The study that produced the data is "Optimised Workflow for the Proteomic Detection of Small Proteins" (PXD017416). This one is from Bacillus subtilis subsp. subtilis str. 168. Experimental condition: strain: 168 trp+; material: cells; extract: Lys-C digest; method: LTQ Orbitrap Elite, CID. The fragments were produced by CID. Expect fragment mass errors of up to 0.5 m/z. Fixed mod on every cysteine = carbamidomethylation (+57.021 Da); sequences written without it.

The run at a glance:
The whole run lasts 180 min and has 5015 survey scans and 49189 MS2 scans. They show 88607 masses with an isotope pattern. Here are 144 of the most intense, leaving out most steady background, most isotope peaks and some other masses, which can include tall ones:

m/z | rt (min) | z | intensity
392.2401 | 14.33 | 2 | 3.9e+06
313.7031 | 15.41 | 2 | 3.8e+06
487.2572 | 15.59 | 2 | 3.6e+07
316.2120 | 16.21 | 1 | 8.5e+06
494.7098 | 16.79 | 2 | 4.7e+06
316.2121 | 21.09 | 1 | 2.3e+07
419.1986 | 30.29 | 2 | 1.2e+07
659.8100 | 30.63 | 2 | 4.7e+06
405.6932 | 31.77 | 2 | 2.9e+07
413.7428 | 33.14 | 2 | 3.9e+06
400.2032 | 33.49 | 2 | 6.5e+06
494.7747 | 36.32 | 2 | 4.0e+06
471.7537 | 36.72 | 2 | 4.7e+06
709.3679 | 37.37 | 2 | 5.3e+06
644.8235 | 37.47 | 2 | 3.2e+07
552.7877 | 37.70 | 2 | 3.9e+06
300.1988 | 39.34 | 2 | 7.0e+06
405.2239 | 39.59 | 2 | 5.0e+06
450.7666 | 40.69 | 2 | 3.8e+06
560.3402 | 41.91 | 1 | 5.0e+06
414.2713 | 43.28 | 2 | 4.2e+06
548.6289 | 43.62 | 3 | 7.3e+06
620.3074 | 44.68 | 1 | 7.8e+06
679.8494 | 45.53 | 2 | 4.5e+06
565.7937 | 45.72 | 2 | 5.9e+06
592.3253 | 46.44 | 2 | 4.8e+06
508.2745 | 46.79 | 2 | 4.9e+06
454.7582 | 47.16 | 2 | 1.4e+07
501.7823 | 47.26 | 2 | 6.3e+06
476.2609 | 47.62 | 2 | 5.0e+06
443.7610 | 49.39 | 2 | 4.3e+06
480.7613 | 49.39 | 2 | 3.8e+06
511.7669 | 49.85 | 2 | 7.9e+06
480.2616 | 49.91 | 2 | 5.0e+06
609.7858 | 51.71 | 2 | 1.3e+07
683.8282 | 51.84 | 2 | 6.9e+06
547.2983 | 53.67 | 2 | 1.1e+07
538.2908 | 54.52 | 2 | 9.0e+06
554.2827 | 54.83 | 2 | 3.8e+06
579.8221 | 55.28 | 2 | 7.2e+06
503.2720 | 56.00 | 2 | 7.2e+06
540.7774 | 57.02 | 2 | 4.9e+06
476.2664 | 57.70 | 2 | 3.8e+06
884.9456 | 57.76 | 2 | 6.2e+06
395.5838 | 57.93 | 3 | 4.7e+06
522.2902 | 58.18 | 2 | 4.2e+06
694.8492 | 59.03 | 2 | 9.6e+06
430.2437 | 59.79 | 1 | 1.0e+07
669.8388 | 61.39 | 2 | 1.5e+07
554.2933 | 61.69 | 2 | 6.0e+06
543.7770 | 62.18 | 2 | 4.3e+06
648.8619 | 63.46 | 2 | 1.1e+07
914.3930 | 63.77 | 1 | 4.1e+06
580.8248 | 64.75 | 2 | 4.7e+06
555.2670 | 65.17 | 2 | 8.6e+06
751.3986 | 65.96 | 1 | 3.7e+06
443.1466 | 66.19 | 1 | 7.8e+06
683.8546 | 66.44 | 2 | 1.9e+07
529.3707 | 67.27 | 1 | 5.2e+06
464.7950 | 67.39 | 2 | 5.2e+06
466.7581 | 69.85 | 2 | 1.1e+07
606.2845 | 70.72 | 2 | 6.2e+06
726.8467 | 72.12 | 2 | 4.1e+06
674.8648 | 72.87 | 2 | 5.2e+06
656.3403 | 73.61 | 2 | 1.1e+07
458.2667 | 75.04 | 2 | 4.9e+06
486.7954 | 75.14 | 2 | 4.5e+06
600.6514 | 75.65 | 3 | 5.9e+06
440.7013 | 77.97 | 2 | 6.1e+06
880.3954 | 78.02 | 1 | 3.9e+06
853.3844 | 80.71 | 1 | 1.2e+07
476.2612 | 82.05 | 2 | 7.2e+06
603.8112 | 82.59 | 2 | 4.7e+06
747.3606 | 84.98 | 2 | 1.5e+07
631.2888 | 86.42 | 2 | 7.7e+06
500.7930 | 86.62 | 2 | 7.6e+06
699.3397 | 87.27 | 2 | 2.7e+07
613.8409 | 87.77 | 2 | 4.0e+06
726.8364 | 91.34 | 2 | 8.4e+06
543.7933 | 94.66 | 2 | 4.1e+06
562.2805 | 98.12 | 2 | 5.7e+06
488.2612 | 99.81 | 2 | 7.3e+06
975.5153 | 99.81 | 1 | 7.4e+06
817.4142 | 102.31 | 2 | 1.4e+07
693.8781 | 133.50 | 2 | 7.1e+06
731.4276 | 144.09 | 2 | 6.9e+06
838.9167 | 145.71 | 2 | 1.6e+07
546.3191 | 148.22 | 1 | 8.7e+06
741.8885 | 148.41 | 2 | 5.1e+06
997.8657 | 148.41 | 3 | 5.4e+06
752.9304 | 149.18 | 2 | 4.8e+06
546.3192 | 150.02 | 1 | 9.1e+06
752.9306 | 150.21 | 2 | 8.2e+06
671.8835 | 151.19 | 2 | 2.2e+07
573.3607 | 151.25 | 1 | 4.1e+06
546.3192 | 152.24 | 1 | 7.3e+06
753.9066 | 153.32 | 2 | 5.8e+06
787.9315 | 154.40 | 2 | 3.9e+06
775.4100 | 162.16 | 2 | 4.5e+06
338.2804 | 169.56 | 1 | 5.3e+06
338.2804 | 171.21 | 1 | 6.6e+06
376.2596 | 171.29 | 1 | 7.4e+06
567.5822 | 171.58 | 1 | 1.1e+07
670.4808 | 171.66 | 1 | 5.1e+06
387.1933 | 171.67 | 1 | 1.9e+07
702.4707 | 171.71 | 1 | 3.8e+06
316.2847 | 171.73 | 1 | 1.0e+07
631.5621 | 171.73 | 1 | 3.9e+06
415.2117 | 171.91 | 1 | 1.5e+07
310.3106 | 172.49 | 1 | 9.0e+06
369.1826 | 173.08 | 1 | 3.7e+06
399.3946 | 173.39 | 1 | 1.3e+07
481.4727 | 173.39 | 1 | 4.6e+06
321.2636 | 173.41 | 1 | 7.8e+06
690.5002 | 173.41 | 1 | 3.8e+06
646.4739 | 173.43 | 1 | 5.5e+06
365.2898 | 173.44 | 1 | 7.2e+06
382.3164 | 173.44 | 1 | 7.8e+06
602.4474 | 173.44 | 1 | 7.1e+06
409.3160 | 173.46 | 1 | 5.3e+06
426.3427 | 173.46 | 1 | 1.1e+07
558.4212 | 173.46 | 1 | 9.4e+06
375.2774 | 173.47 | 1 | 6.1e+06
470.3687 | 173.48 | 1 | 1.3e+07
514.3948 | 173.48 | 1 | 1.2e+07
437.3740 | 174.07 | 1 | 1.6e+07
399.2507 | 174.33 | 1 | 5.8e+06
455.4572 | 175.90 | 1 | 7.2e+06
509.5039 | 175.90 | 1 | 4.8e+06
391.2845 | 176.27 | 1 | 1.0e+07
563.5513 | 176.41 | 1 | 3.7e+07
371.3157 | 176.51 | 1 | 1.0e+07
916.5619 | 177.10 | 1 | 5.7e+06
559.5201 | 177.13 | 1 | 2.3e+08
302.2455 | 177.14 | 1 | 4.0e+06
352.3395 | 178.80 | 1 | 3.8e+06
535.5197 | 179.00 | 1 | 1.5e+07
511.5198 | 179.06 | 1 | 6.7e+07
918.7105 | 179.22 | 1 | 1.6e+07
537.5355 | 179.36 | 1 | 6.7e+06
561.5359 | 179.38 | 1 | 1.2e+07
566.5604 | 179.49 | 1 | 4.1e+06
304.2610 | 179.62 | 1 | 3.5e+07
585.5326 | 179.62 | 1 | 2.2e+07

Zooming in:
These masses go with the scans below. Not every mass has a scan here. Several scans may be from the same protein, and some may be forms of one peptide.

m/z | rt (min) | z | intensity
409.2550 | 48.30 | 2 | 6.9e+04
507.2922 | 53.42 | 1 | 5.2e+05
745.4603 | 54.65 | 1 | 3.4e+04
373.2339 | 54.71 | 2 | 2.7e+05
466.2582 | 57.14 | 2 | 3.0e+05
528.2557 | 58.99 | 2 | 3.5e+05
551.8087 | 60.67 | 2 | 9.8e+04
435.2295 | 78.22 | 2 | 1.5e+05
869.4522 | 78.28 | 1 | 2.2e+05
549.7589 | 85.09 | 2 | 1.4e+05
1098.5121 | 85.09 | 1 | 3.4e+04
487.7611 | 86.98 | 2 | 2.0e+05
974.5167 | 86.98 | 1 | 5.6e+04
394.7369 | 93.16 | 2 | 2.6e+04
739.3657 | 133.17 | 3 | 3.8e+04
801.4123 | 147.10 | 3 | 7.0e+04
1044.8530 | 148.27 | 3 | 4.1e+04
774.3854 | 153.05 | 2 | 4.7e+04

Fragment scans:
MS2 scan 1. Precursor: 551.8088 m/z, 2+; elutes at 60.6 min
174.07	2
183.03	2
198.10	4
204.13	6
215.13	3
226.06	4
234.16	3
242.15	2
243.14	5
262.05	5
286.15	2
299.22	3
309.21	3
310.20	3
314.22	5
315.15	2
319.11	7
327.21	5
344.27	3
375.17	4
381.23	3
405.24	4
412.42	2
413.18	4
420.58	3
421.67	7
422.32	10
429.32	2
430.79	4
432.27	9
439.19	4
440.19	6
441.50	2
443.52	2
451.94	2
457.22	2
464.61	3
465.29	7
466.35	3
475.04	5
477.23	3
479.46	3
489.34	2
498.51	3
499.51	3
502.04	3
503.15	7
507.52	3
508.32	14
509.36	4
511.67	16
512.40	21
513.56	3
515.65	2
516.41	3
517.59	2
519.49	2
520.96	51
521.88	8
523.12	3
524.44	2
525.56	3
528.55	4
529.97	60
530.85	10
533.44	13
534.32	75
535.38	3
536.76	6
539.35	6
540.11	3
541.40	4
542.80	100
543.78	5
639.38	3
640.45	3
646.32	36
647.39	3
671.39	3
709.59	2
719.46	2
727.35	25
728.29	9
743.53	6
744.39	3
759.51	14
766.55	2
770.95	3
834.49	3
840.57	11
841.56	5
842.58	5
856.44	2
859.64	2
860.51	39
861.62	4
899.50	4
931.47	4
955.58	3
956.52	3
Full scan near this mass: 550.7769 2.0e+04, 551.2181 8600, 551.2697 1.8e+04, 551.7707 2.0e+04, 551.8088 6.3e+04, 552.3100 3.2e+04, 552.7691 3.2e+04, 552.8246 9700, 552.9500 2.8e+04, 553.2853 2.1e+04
Hits:
1. K(+43.01)ATLVDIDGK 0.65
2. (+43.01)-KATLVDIDGK 0.25
Peaks accounted for, taking the likeliest candidate: 204.13 -> y2+; 215.13 -> a2+; 226.06 -> b2-NH3+; 243.14 -> b2+; 319.11 -> y3+; 327.21 -> b3-NH3+; 344.27 -> b3+; 429.32 -> a4+; 432.27 -> y4+; 439.19 -> b4-H2O+; 440.19 -> b4-NH3+; 539.35 -> b5-NH3+; 542.80 -> parent-H2O++; 646.32 -> y6+; 647.39 -> y6+ 13C; 671.39 -> b6+; 759.51 -> y7+; 766.55 -> b7-H2O+; 860.51 -> y8+; 861.62 -> y8+ 13C; 899.50 -> b8+; 931.47 -> y9+

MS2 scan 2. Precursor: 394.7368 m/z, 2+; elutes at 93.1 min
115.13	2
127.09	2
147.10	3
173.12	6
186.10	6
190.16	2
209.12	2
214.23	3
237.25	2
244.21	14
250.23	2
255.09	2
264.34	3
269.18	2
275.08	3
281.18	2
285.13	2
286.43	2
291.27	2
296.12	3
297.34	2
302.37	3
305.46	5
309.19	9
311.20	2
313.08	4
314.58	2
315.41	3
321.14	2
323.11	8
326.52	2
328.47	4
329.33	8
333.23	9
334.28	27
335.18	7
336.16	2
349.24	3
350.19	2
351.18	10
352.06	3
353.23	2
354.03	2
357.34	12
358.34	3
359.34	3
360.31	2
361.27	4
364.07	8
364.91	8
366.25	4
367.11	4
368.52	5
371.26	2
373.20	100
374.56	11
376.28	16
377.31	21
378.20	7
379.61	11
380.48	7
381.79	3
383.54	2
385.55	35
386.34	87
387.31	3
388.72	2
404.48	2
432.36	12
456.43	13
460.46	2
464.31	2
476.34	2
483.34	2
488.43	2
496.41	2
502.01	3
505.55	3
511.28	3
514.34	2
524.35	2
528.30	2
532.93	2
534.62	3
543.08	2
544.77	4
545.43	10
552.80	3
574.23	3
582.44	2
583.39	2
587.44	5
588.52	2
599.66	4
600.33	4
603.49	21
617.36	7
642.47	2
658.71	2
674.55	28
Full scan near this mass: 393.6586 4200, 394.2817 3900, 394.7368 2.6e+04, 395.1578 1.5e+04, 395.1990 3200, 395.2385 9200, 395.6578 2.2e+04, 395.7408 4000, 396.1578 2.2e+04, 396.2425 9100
Hits:
1. (+43.01)-AAFVLPK 0.80
Peaks accounted for: 115.13 -> b1+; 186.10 -> b2+; 244.21 -> y2+; 333.23 -> b3+; 357.34 -> y3+; 358.34 -> y3+ 13C; 385.55 -> parent-H2O++; 432.36 -> b4+; 456.43 -> y4+; 545.43 -> b5+; 603.49 -> y5+; 642.47 -> b6+; 674.55 -> y6+

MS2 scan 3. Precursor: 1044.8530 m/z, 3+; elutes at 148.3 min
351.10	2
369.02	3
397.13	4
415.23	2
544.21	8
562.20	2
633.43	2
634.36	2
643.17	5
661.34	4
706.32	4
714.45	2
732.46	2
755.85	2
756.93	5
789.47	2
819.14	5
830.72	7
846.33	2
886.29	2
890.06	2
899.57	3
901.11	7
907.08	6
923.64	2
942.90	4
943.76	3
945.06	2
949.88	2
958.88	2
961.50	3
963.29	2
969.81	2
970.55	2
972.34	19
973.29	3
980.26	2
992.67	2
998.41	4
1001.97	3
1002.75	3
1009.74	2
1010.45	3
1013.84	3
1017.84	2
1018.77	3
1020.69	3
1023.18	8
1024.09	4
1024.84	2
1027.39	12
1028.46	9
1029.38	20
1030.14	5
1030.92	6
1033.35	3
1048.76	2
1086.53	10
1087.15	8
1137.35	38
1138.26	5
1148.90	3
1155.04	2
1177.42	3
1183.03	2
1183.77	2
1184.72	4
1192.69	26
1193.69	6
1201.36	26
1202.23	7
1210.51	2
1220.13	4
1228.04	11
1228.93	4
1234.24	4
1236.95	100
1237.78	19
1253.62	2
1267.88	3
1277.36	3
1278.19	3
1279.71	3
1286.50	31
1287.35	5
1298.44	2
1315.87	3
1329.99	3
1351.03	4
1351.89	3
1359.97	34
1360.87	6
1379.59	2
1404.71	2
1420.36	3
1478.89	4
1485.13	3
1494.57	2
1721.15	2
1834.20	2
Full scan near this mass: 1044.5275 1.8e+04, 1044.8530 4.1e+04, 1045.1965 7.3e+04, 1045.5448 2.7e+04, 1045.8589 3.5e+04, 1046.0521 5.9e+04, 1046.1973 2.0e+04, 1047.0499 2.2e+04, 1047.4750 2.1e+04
Hits:
1. EDGIFVAQTDNPWFTPELITNVQRDVK 0.90
Peaks accounted for: 397.13 -> b4-H2O+; 415.23 -> b4+; 544.21 -> b5-H2O+; 562.20 -> b5+; 661.34 -> b6+; 756.93 -> y13++; 830.72 -> y14++; 923.64 -> y15++; 961.50 -> b9+; 972.34 -> y16++; 1029.38 -> y17++; 1086.53 -> y18++; 1137.35 -> y19++; 1201.36 -> y20++; 1228.04 -> y21-H2O++ or y21-NH3++; 1236.95 -> y21++; 1286.50 -> y22++; 1359.97 -> y23++

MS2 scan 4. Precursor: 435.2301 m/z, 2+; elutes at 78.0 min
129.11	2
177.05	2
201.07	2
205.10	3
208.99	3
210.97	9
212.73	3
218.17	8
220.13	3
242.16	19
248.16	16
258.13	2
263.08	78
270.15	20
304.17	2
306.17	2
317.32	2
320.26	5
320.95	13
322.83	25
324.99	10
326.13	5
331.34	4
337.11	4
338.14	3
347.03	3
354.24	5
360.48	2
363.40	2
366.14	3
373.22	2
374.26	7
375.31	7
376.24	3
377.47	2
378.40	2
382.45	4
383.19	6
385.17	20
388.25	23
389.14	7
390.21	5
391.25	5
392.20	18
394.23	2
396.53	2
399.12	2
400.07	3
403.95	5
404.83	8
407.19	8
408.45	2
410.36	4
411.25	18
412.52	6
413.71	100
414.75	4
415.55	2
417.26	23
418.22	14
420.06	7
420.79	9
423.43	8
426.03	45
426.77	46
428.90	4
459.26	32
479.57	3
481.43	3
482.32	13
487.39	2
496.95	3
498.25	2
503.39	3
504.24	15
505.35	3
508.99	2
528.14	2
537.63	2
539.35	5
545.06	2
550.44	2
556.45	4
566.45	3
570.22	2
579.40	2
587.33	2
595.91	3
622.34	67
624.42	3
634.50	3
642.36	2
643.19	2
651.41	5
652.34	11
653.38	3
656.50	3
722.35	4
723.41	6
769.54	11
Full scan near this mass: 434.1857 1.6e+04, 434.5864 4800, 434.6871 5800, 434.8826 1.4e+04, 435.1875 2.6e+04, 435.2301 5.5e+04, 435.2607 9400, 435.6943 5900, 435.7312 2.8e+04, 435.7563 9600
Hits:
1. (+43.01)-GFYAGIAK 0.85
Peaks accounted for: 129.11 -> y1-H2O+; 218.17 -> y2+; 220.13 -> a2+; 248.16 -> b2+; 331.34 -> y3+; 383.19 -> a3+; 385.17 -> y7++; 388.25 -> y4+; 389.14 -> y4+ 13C; 411.25 -> b3+; 426.03 -> parent-H2O++; 459.26 -> y5+; 482.32 -> b4+; 539.35 -> b5+; 622.34 -> y6+; 652.34 -> b6+; 653.38 -> b6+ 13C; 723.41 -> b7+; 769.54 -> y7+

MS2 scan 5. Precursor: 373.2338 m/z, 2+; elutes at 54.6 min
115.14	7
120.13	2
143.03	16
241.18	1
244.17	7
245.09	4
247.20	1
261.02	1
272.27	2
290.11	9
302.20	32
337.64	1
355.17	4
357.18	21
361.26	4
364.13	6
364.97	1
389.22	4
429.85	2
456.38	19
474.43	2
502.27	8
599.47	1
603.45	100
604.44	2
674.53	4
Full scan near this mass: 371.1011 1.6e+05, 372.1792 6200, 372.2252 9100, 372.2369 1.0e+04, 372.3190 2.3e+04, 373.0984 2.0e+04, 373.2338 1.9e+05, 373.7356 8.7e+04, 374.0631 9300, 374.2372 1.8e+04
Hits:
1. AAFVLPK 0.99
Peaks accounted for: 115.14 -> a2+; 120.13 -> immonium F; 143.03 -> b2+; 244.17 -> y2+; 290.11 -> b3+; 302.20 -> y5++; 357.18 -> y3+; 361.26 -> a4+; 364.13 -> parent-H2O++; 389.22 -> b4+; 456.38 -> y4+; 502.27 -> b5+; 603.45 -> y5+; 604.44 -> y5+ 13C; 674.53 -> y6+

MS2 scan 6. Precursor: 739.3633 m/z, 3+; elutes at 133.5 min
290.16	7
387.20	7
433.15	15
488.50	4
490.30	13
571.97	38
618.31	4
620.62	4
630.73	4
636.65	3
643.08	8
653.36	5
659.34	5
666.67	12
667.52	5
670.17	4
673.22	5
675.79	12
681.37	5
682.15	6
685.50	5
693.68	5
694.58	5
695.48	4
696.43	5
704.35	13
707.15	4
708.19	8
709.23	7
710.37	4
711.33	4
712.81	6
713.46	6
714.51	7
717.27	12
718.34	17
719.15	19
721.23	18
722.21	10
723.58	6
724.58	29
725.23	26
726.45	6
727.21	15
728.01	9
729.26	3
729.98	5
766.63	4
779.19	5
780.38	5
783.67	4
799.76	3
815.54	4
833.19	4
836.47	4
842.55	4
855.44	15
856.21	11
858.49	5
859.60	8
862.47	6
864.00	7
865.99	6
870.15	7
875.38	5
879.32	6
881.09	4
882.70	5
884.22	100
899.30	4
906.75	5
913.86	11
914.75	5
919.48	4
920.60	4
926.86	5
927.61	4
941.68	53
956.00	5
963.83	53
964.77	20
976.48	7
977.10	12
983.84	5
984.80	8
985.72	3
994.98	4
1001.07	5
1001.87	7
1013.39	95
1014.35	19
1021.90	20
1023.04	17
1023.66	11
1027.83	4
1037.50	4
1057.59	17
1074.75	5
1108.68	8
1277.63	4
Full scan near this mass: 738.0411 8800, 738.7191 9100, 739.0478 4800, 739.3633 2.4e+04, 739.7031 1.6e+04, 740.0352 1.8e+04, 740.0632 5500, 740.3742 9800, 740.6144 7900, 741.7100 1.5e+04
Hits:
1. (+43.01)-KYDPLAVEDSRFFDIETK 0.50
2. K(+43.01)YDPLAVEDSRFFDIETK 0.35
Peaks accounted for, taking the likeliest candidate: 433.15 -> b3-NH3+; 490.30 -> y4+; 571.97 -> y9++; 884.22 -> y15++; 941.68 -> y16++; 984.80 -> b16++

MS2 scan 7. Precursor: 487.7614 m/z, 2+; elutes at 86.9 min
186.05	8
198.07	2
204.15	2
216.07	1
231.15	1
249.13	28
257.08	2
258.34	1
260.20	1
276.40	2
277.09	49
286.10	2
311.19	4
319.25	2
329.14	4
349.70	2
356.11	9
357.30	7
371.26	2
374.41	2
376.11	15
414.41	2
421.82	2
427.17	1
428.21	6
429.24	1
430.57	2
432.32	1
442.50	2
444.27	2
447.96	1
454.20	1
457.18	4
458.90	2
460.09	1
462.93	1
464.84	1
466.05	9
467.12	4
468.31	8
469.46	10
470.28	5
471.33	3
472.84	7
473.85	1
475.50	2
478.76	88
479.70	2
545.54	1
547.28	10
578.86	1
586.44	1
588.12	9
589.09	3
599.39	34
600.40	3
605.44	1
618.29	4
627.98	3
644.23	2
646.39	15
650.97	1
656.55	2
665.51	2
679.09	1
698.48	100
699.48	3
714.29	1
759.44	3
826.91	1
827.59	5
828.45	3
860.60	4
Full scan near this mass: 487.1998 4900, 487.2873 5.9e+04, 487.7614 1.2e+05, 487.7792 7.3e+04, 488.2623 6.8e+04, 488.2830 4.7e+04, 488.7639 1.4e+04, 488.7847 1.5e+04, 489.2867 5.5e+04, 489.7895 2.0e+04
Hits:
1. (+43.01)-ATLVDIDGK 0.85
Peaks accounted for: 186.05 -> y2-H2O+; 311.19 -> b3-H2O+; 329.14 -> b3+; 428.21 -> b4+; 429.24 -> b4+ 13C; 478.76 -> parent-H2O++; 547.28 -> y5+; 646.39 -> y6+; 759.44 -> y7+; 828.45 -> b8+; 860.60 -> y8+

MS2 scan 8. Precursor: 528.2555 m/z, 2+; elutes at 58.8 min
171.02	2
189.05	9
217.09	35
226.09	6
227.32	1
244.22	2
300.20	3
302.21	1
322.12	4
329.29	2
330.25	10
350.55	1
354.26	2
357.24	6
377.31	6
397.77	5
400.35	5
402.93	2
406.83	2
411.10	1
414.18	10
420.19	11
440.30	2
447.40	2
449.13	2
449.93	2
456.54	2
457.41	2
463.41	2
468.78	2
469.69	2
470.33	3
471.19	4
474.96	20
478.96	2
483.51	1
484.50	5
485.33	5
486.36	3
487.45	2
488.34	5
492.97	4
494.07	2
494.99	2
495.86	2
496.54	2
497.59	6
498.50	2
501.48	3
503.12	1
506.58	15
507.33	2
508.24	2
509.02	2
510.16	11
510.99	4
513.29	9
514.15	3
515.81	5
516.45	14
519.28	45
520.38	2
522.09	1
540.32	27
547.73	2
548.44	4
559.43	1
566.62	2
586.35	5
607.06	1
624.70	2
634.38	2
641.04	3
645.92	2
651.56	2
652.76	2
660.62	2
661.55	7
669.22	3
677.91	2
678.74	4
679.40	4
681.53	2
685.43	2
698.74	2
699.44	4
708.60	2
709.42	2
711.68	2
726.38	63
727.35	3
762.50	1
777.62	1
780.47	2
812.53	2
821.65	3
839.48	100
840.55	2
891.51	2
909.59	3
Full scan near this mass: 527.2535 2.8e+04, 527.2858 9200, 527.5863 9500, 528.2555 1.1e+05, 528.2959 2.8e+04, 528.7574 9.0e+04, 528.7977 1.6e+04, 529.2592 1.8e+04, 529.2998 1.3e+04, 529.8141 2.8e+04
Hits:
1. SELWYTEK 0.99
Peaks accounted for: 189.05 -> a2+; 217.09 -> b2+; 330.25 -> b3+; 377.31 -> y3+; 420.19 -> y6++; 488.34 -> a4+; 516.45 -> b4+; 519.28 -> parent-H2O++; 540.32 -> y4+; 679.40 -> b5+; 726.38 -> y5+; 727.35 -> y5+ 13C; 780.47 -> b6+; 839.48 -> y6+; 840.55 -> y6+ 13C; 909.59 -> b7+

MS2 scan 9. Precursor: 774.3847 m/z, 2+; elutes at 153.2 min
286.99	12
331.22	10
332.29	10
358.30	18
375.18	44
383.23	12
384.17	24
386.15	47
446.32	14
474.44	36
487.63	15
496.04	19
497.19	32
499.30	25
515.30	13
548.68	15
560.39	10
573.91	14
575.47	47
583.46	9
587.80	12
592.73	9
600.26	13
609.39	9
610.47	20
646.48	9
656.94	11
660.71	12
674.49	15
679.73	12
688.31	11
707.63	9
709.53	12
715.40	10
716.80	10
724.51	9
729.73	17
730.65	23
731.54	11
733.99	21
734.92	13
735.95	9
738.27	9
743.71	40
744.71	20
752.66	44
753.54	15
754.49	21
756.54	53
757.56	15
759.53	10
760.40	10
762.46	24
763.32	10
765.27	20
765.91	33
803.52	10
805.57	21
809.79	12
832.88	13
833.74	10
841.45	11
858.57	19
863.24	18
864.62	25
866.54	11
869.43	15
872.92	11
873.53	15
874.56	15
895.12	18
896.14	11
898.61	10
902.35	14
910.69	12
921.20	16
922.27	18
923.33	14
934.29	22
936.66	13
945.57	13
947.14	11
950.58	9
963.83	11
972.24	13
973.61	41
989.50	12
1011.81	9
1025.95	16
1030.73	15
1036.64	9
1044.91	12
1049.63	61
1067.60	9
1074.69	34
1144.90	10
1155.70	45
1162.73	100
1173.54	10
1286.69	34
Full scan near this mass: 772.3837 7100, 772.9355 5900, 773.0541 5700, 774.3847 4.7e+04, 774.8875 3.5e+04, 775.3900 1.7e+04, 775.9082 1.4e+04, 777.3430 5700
Hits:
1. (+43.01)-ENVIDEMVTVLDK 0.90
Peaks accounted for: 358.30 -> a3+ or y3-NH3+; 375.18 -> y3+; 386.15 -> b3+; 474.44 -> y4+; 499.30 -> b4+; 575.47 -> y5+; 674.49 -> y6+; 805.57 -> y7+; 874.56 -> b7+; 973.61 -> b8+; 1049.63 -> y9+; 1074.69 -> b9+; 1155.70 -> b10-H2O+; 1162.73 -> y10+; 1173.54 -> b10+; 1286.69 -> b11+

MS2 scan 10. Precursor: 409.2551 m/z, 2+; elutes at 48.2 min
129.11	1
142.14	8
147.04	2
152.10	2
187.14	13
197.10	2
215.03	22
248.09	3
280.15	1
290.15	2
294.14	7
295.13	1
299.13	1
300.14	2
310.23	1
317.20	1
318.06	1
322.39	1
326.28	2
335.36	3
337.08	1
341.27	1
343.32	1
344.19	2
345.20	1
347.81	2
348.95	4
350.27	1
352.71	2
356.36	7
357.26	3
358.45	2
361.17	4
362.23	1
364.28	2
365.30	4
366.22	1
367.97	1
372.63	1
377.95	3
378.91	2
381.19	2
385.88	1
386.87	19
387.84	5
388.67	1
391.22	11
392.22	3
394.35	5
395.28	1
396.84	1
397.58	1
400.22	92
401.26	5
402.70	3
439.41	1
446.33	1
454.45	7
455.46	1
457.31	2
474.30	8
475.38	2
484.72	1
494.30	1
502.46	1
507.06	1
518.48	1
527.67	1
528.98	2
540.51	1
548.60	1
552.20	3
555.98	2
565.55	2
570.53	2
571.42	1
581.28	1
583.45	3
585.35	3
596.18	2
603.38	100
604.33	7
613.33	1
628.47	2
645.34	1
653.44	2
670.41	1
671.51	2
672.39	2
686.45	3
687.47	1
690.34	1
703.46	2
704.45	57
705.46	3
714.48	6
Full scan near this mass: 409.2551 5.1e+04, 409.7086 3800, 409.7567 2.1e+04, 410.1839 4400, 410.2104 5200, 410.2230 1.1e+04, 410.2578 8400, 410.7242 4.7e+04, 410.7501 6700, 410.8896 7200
Hits:
1. ITELLTK 0.99
Peaks accounted for: 147.04 -> y1+; 187.14 -> a2+; 197.10 -> b2-H2O+; 215.03 -> b2+; 248.09 -> y2+; 361.17 -> y3+; 362.23 -> y3+ 13C; 400.22 -> parent-H2O++; 474.30 -> y4+; 475.38 -> y4+ 13C; 585.35 -> y5-H2O+; 603.38 -> y5+; 604.33 -> y5+ 13C; 686.45 -> y6-H2O+; 687.47 -> y6-H2O+ 13C; 704.45 -> y6+; 705.46 -> y6+ 13C

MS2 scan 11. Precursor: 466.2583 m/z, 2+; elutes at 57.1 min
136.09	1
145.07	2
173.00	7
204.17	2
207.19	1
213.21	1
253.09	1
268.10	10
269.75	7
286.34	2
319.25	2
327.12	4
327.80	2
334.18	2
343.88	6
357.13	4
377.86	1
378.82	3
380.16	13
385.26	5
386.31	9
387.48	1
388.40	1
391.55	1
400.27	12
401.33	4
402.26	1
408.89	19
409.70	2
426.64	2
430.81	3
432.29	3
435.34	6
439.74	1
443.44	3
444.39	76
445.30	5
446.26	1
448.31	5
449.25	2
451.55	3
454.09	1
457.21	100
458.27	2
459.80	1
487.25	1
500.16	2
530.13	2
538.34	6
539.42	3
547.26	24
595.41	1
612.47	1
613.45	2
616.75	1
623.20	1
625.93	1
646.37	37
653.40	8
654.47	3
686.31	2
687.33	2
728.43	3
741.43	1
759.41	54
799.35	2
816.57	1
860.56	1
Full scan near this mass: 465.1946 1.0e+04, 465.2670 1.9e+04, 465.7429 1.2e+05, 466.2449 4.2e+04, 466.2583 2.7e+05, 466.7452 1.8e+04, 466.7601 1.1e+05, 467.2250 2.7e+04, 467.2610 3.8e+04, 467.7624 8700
Relative to scan 7, the neutral mass is about 43.01 Da lighter. The peaks in common include that scan's y5+, y6+ and y7+. Shifted by that mass: that scan's b4+ to 385.26.
Hits:
1. ATLVDIDGK 0.99
Peaks accounted for: 173.00 -> b2+; 268.10 -> b3-H2O+; 319.25 -> y3+; 380.16 -> y7++; 385.26 -> b4+; 430.81 -> y8++; 432.29 -> y4+; 457.21 -> parent-H2O++; 547.26 -> y5+; 646.37 -> y6+; 728.43 -> b7+; 759.41 -> y7+

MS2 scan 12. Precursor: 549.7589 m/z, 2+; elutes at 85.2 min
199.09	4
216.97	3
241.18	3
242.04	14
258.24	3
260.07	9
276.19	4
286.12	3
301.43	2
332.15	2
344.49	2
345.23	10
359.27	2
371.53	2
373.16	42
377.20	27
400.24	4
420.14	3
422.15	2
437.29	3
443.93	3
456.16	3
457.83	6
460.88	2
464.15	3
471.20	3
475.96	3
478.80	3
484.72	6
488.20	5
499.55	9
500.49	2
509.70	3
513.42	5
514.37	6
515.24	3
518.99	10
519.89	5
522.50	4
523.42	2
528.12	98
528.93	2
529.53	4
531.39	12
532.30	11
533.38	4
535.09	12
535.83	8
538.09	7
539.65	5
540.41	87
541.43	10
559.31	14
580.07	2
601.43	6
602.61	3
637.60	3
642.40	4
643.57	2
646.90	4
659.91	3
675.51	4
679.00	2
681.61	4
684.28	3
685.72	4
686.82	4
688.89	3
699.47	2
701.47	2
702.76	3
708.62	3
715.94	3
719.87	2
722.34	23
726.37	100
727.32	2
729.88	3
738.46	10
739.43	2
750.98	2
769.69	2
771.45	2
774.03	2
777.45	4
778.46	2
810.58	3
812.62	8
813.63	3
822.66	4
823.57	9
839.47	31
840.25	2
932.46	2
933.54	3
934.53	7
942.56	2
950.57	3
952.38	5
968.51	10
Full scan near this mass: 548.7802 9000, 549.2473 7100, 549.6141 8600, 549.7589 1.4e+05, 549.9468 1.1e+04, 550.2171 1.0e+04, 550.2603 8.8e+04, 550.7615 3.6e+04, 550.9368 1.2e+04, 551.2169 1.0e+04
Against scan 8, this peptide measures about 43.01 Da heavier. Recurring here: that scan's y3+, y4+, y5+ and y6+. Moved by the same mass: that scan's b2+ to 260.07, b3+ to 373.16, b4+ to 559.31, b5+ to 722.34, b6+ to 823.57.
Hits:
1. (+43.01)-SELWYTEK 0.90
Peaks accounted for: 242.04 -> b2-H2O+; 260.07 -> b2+; 276.19 -> y2+; 345.23 -> a3+; 359.27 -> y3-H2O+; 373.16 -> b3+; 377.20 -> y3+; 540.41 -> y4+; 541.43 -> y4+ 13C; 559.31 -> b4+; 722.34 -> b5+; 726.37 -> y5+; 727.32 -> y5+ 13C; 823.57 -> b6+; 839.47 -> y6+; 952.38 -> b7+; 968.51 -> y7+

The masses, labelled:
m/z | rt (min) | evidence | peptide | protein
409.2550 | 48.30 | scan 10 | ITELLTK | fruA
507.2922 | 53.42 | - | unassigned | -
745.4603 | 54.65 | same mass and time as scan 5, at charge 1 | AAFVLPK | speE
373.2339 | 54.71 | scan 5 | AAFVLPK | speE
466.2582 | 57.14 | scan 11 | ATLVDIDGK | speE
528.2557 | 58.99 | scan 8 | SELWYTEK | speE
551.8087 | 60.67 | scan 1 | K(+43.01)ATLVDIDGK (site uncertain) | speE
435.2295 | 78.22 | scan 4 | (+43.01)-GFYAGIAK | speE
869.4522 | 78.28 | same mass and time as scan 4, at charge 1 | (+43.01)-GFYAGIAK | speE
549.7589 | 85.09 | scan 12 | (+43.01)-SELWYTEK | speE
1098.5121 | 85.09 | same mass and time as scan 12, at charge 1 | (+43.01)-SELWYTEK | speE
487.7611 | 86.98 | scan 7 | (+43.01)-ATLVDIDGK | speE
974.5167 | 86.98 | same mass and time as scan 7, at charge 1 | (+43.01)-ATLVDIDGK | speE
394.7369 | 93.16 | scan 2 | (+43.01)-AAFVLPK (uncertain) | speE, if the peptide is right
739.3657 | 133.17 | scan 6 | (+43.01)-KYDPLAVEDSRFFDIETK (site uncertain) | speE
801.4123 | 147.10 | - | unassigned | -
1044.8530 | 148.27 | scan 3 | EDGIFVAQTDNPWFTPELITNVQRDVK | speE
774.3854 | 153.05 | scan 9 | (+43.01)-ENVIDEMVTVLDK | fruA

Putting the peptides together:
- Scans 1, 3, 4, 5, 6, 7, 8, 11 and 12: 7 peptides of Polyamine aminopropyltransferase (speE, P70998). These scans cover residues 2-9, 102-111, 171-178, 182-208, 237-254 and 263-269 of its 276 residues. Scan 2 may belong here too.
- Scans 9 and 10: 2 peptides of PTS system fructose-specific EIIABC component (fruA, P71012). These scans cover residues 3-9 and 22-34 of its 635 residues.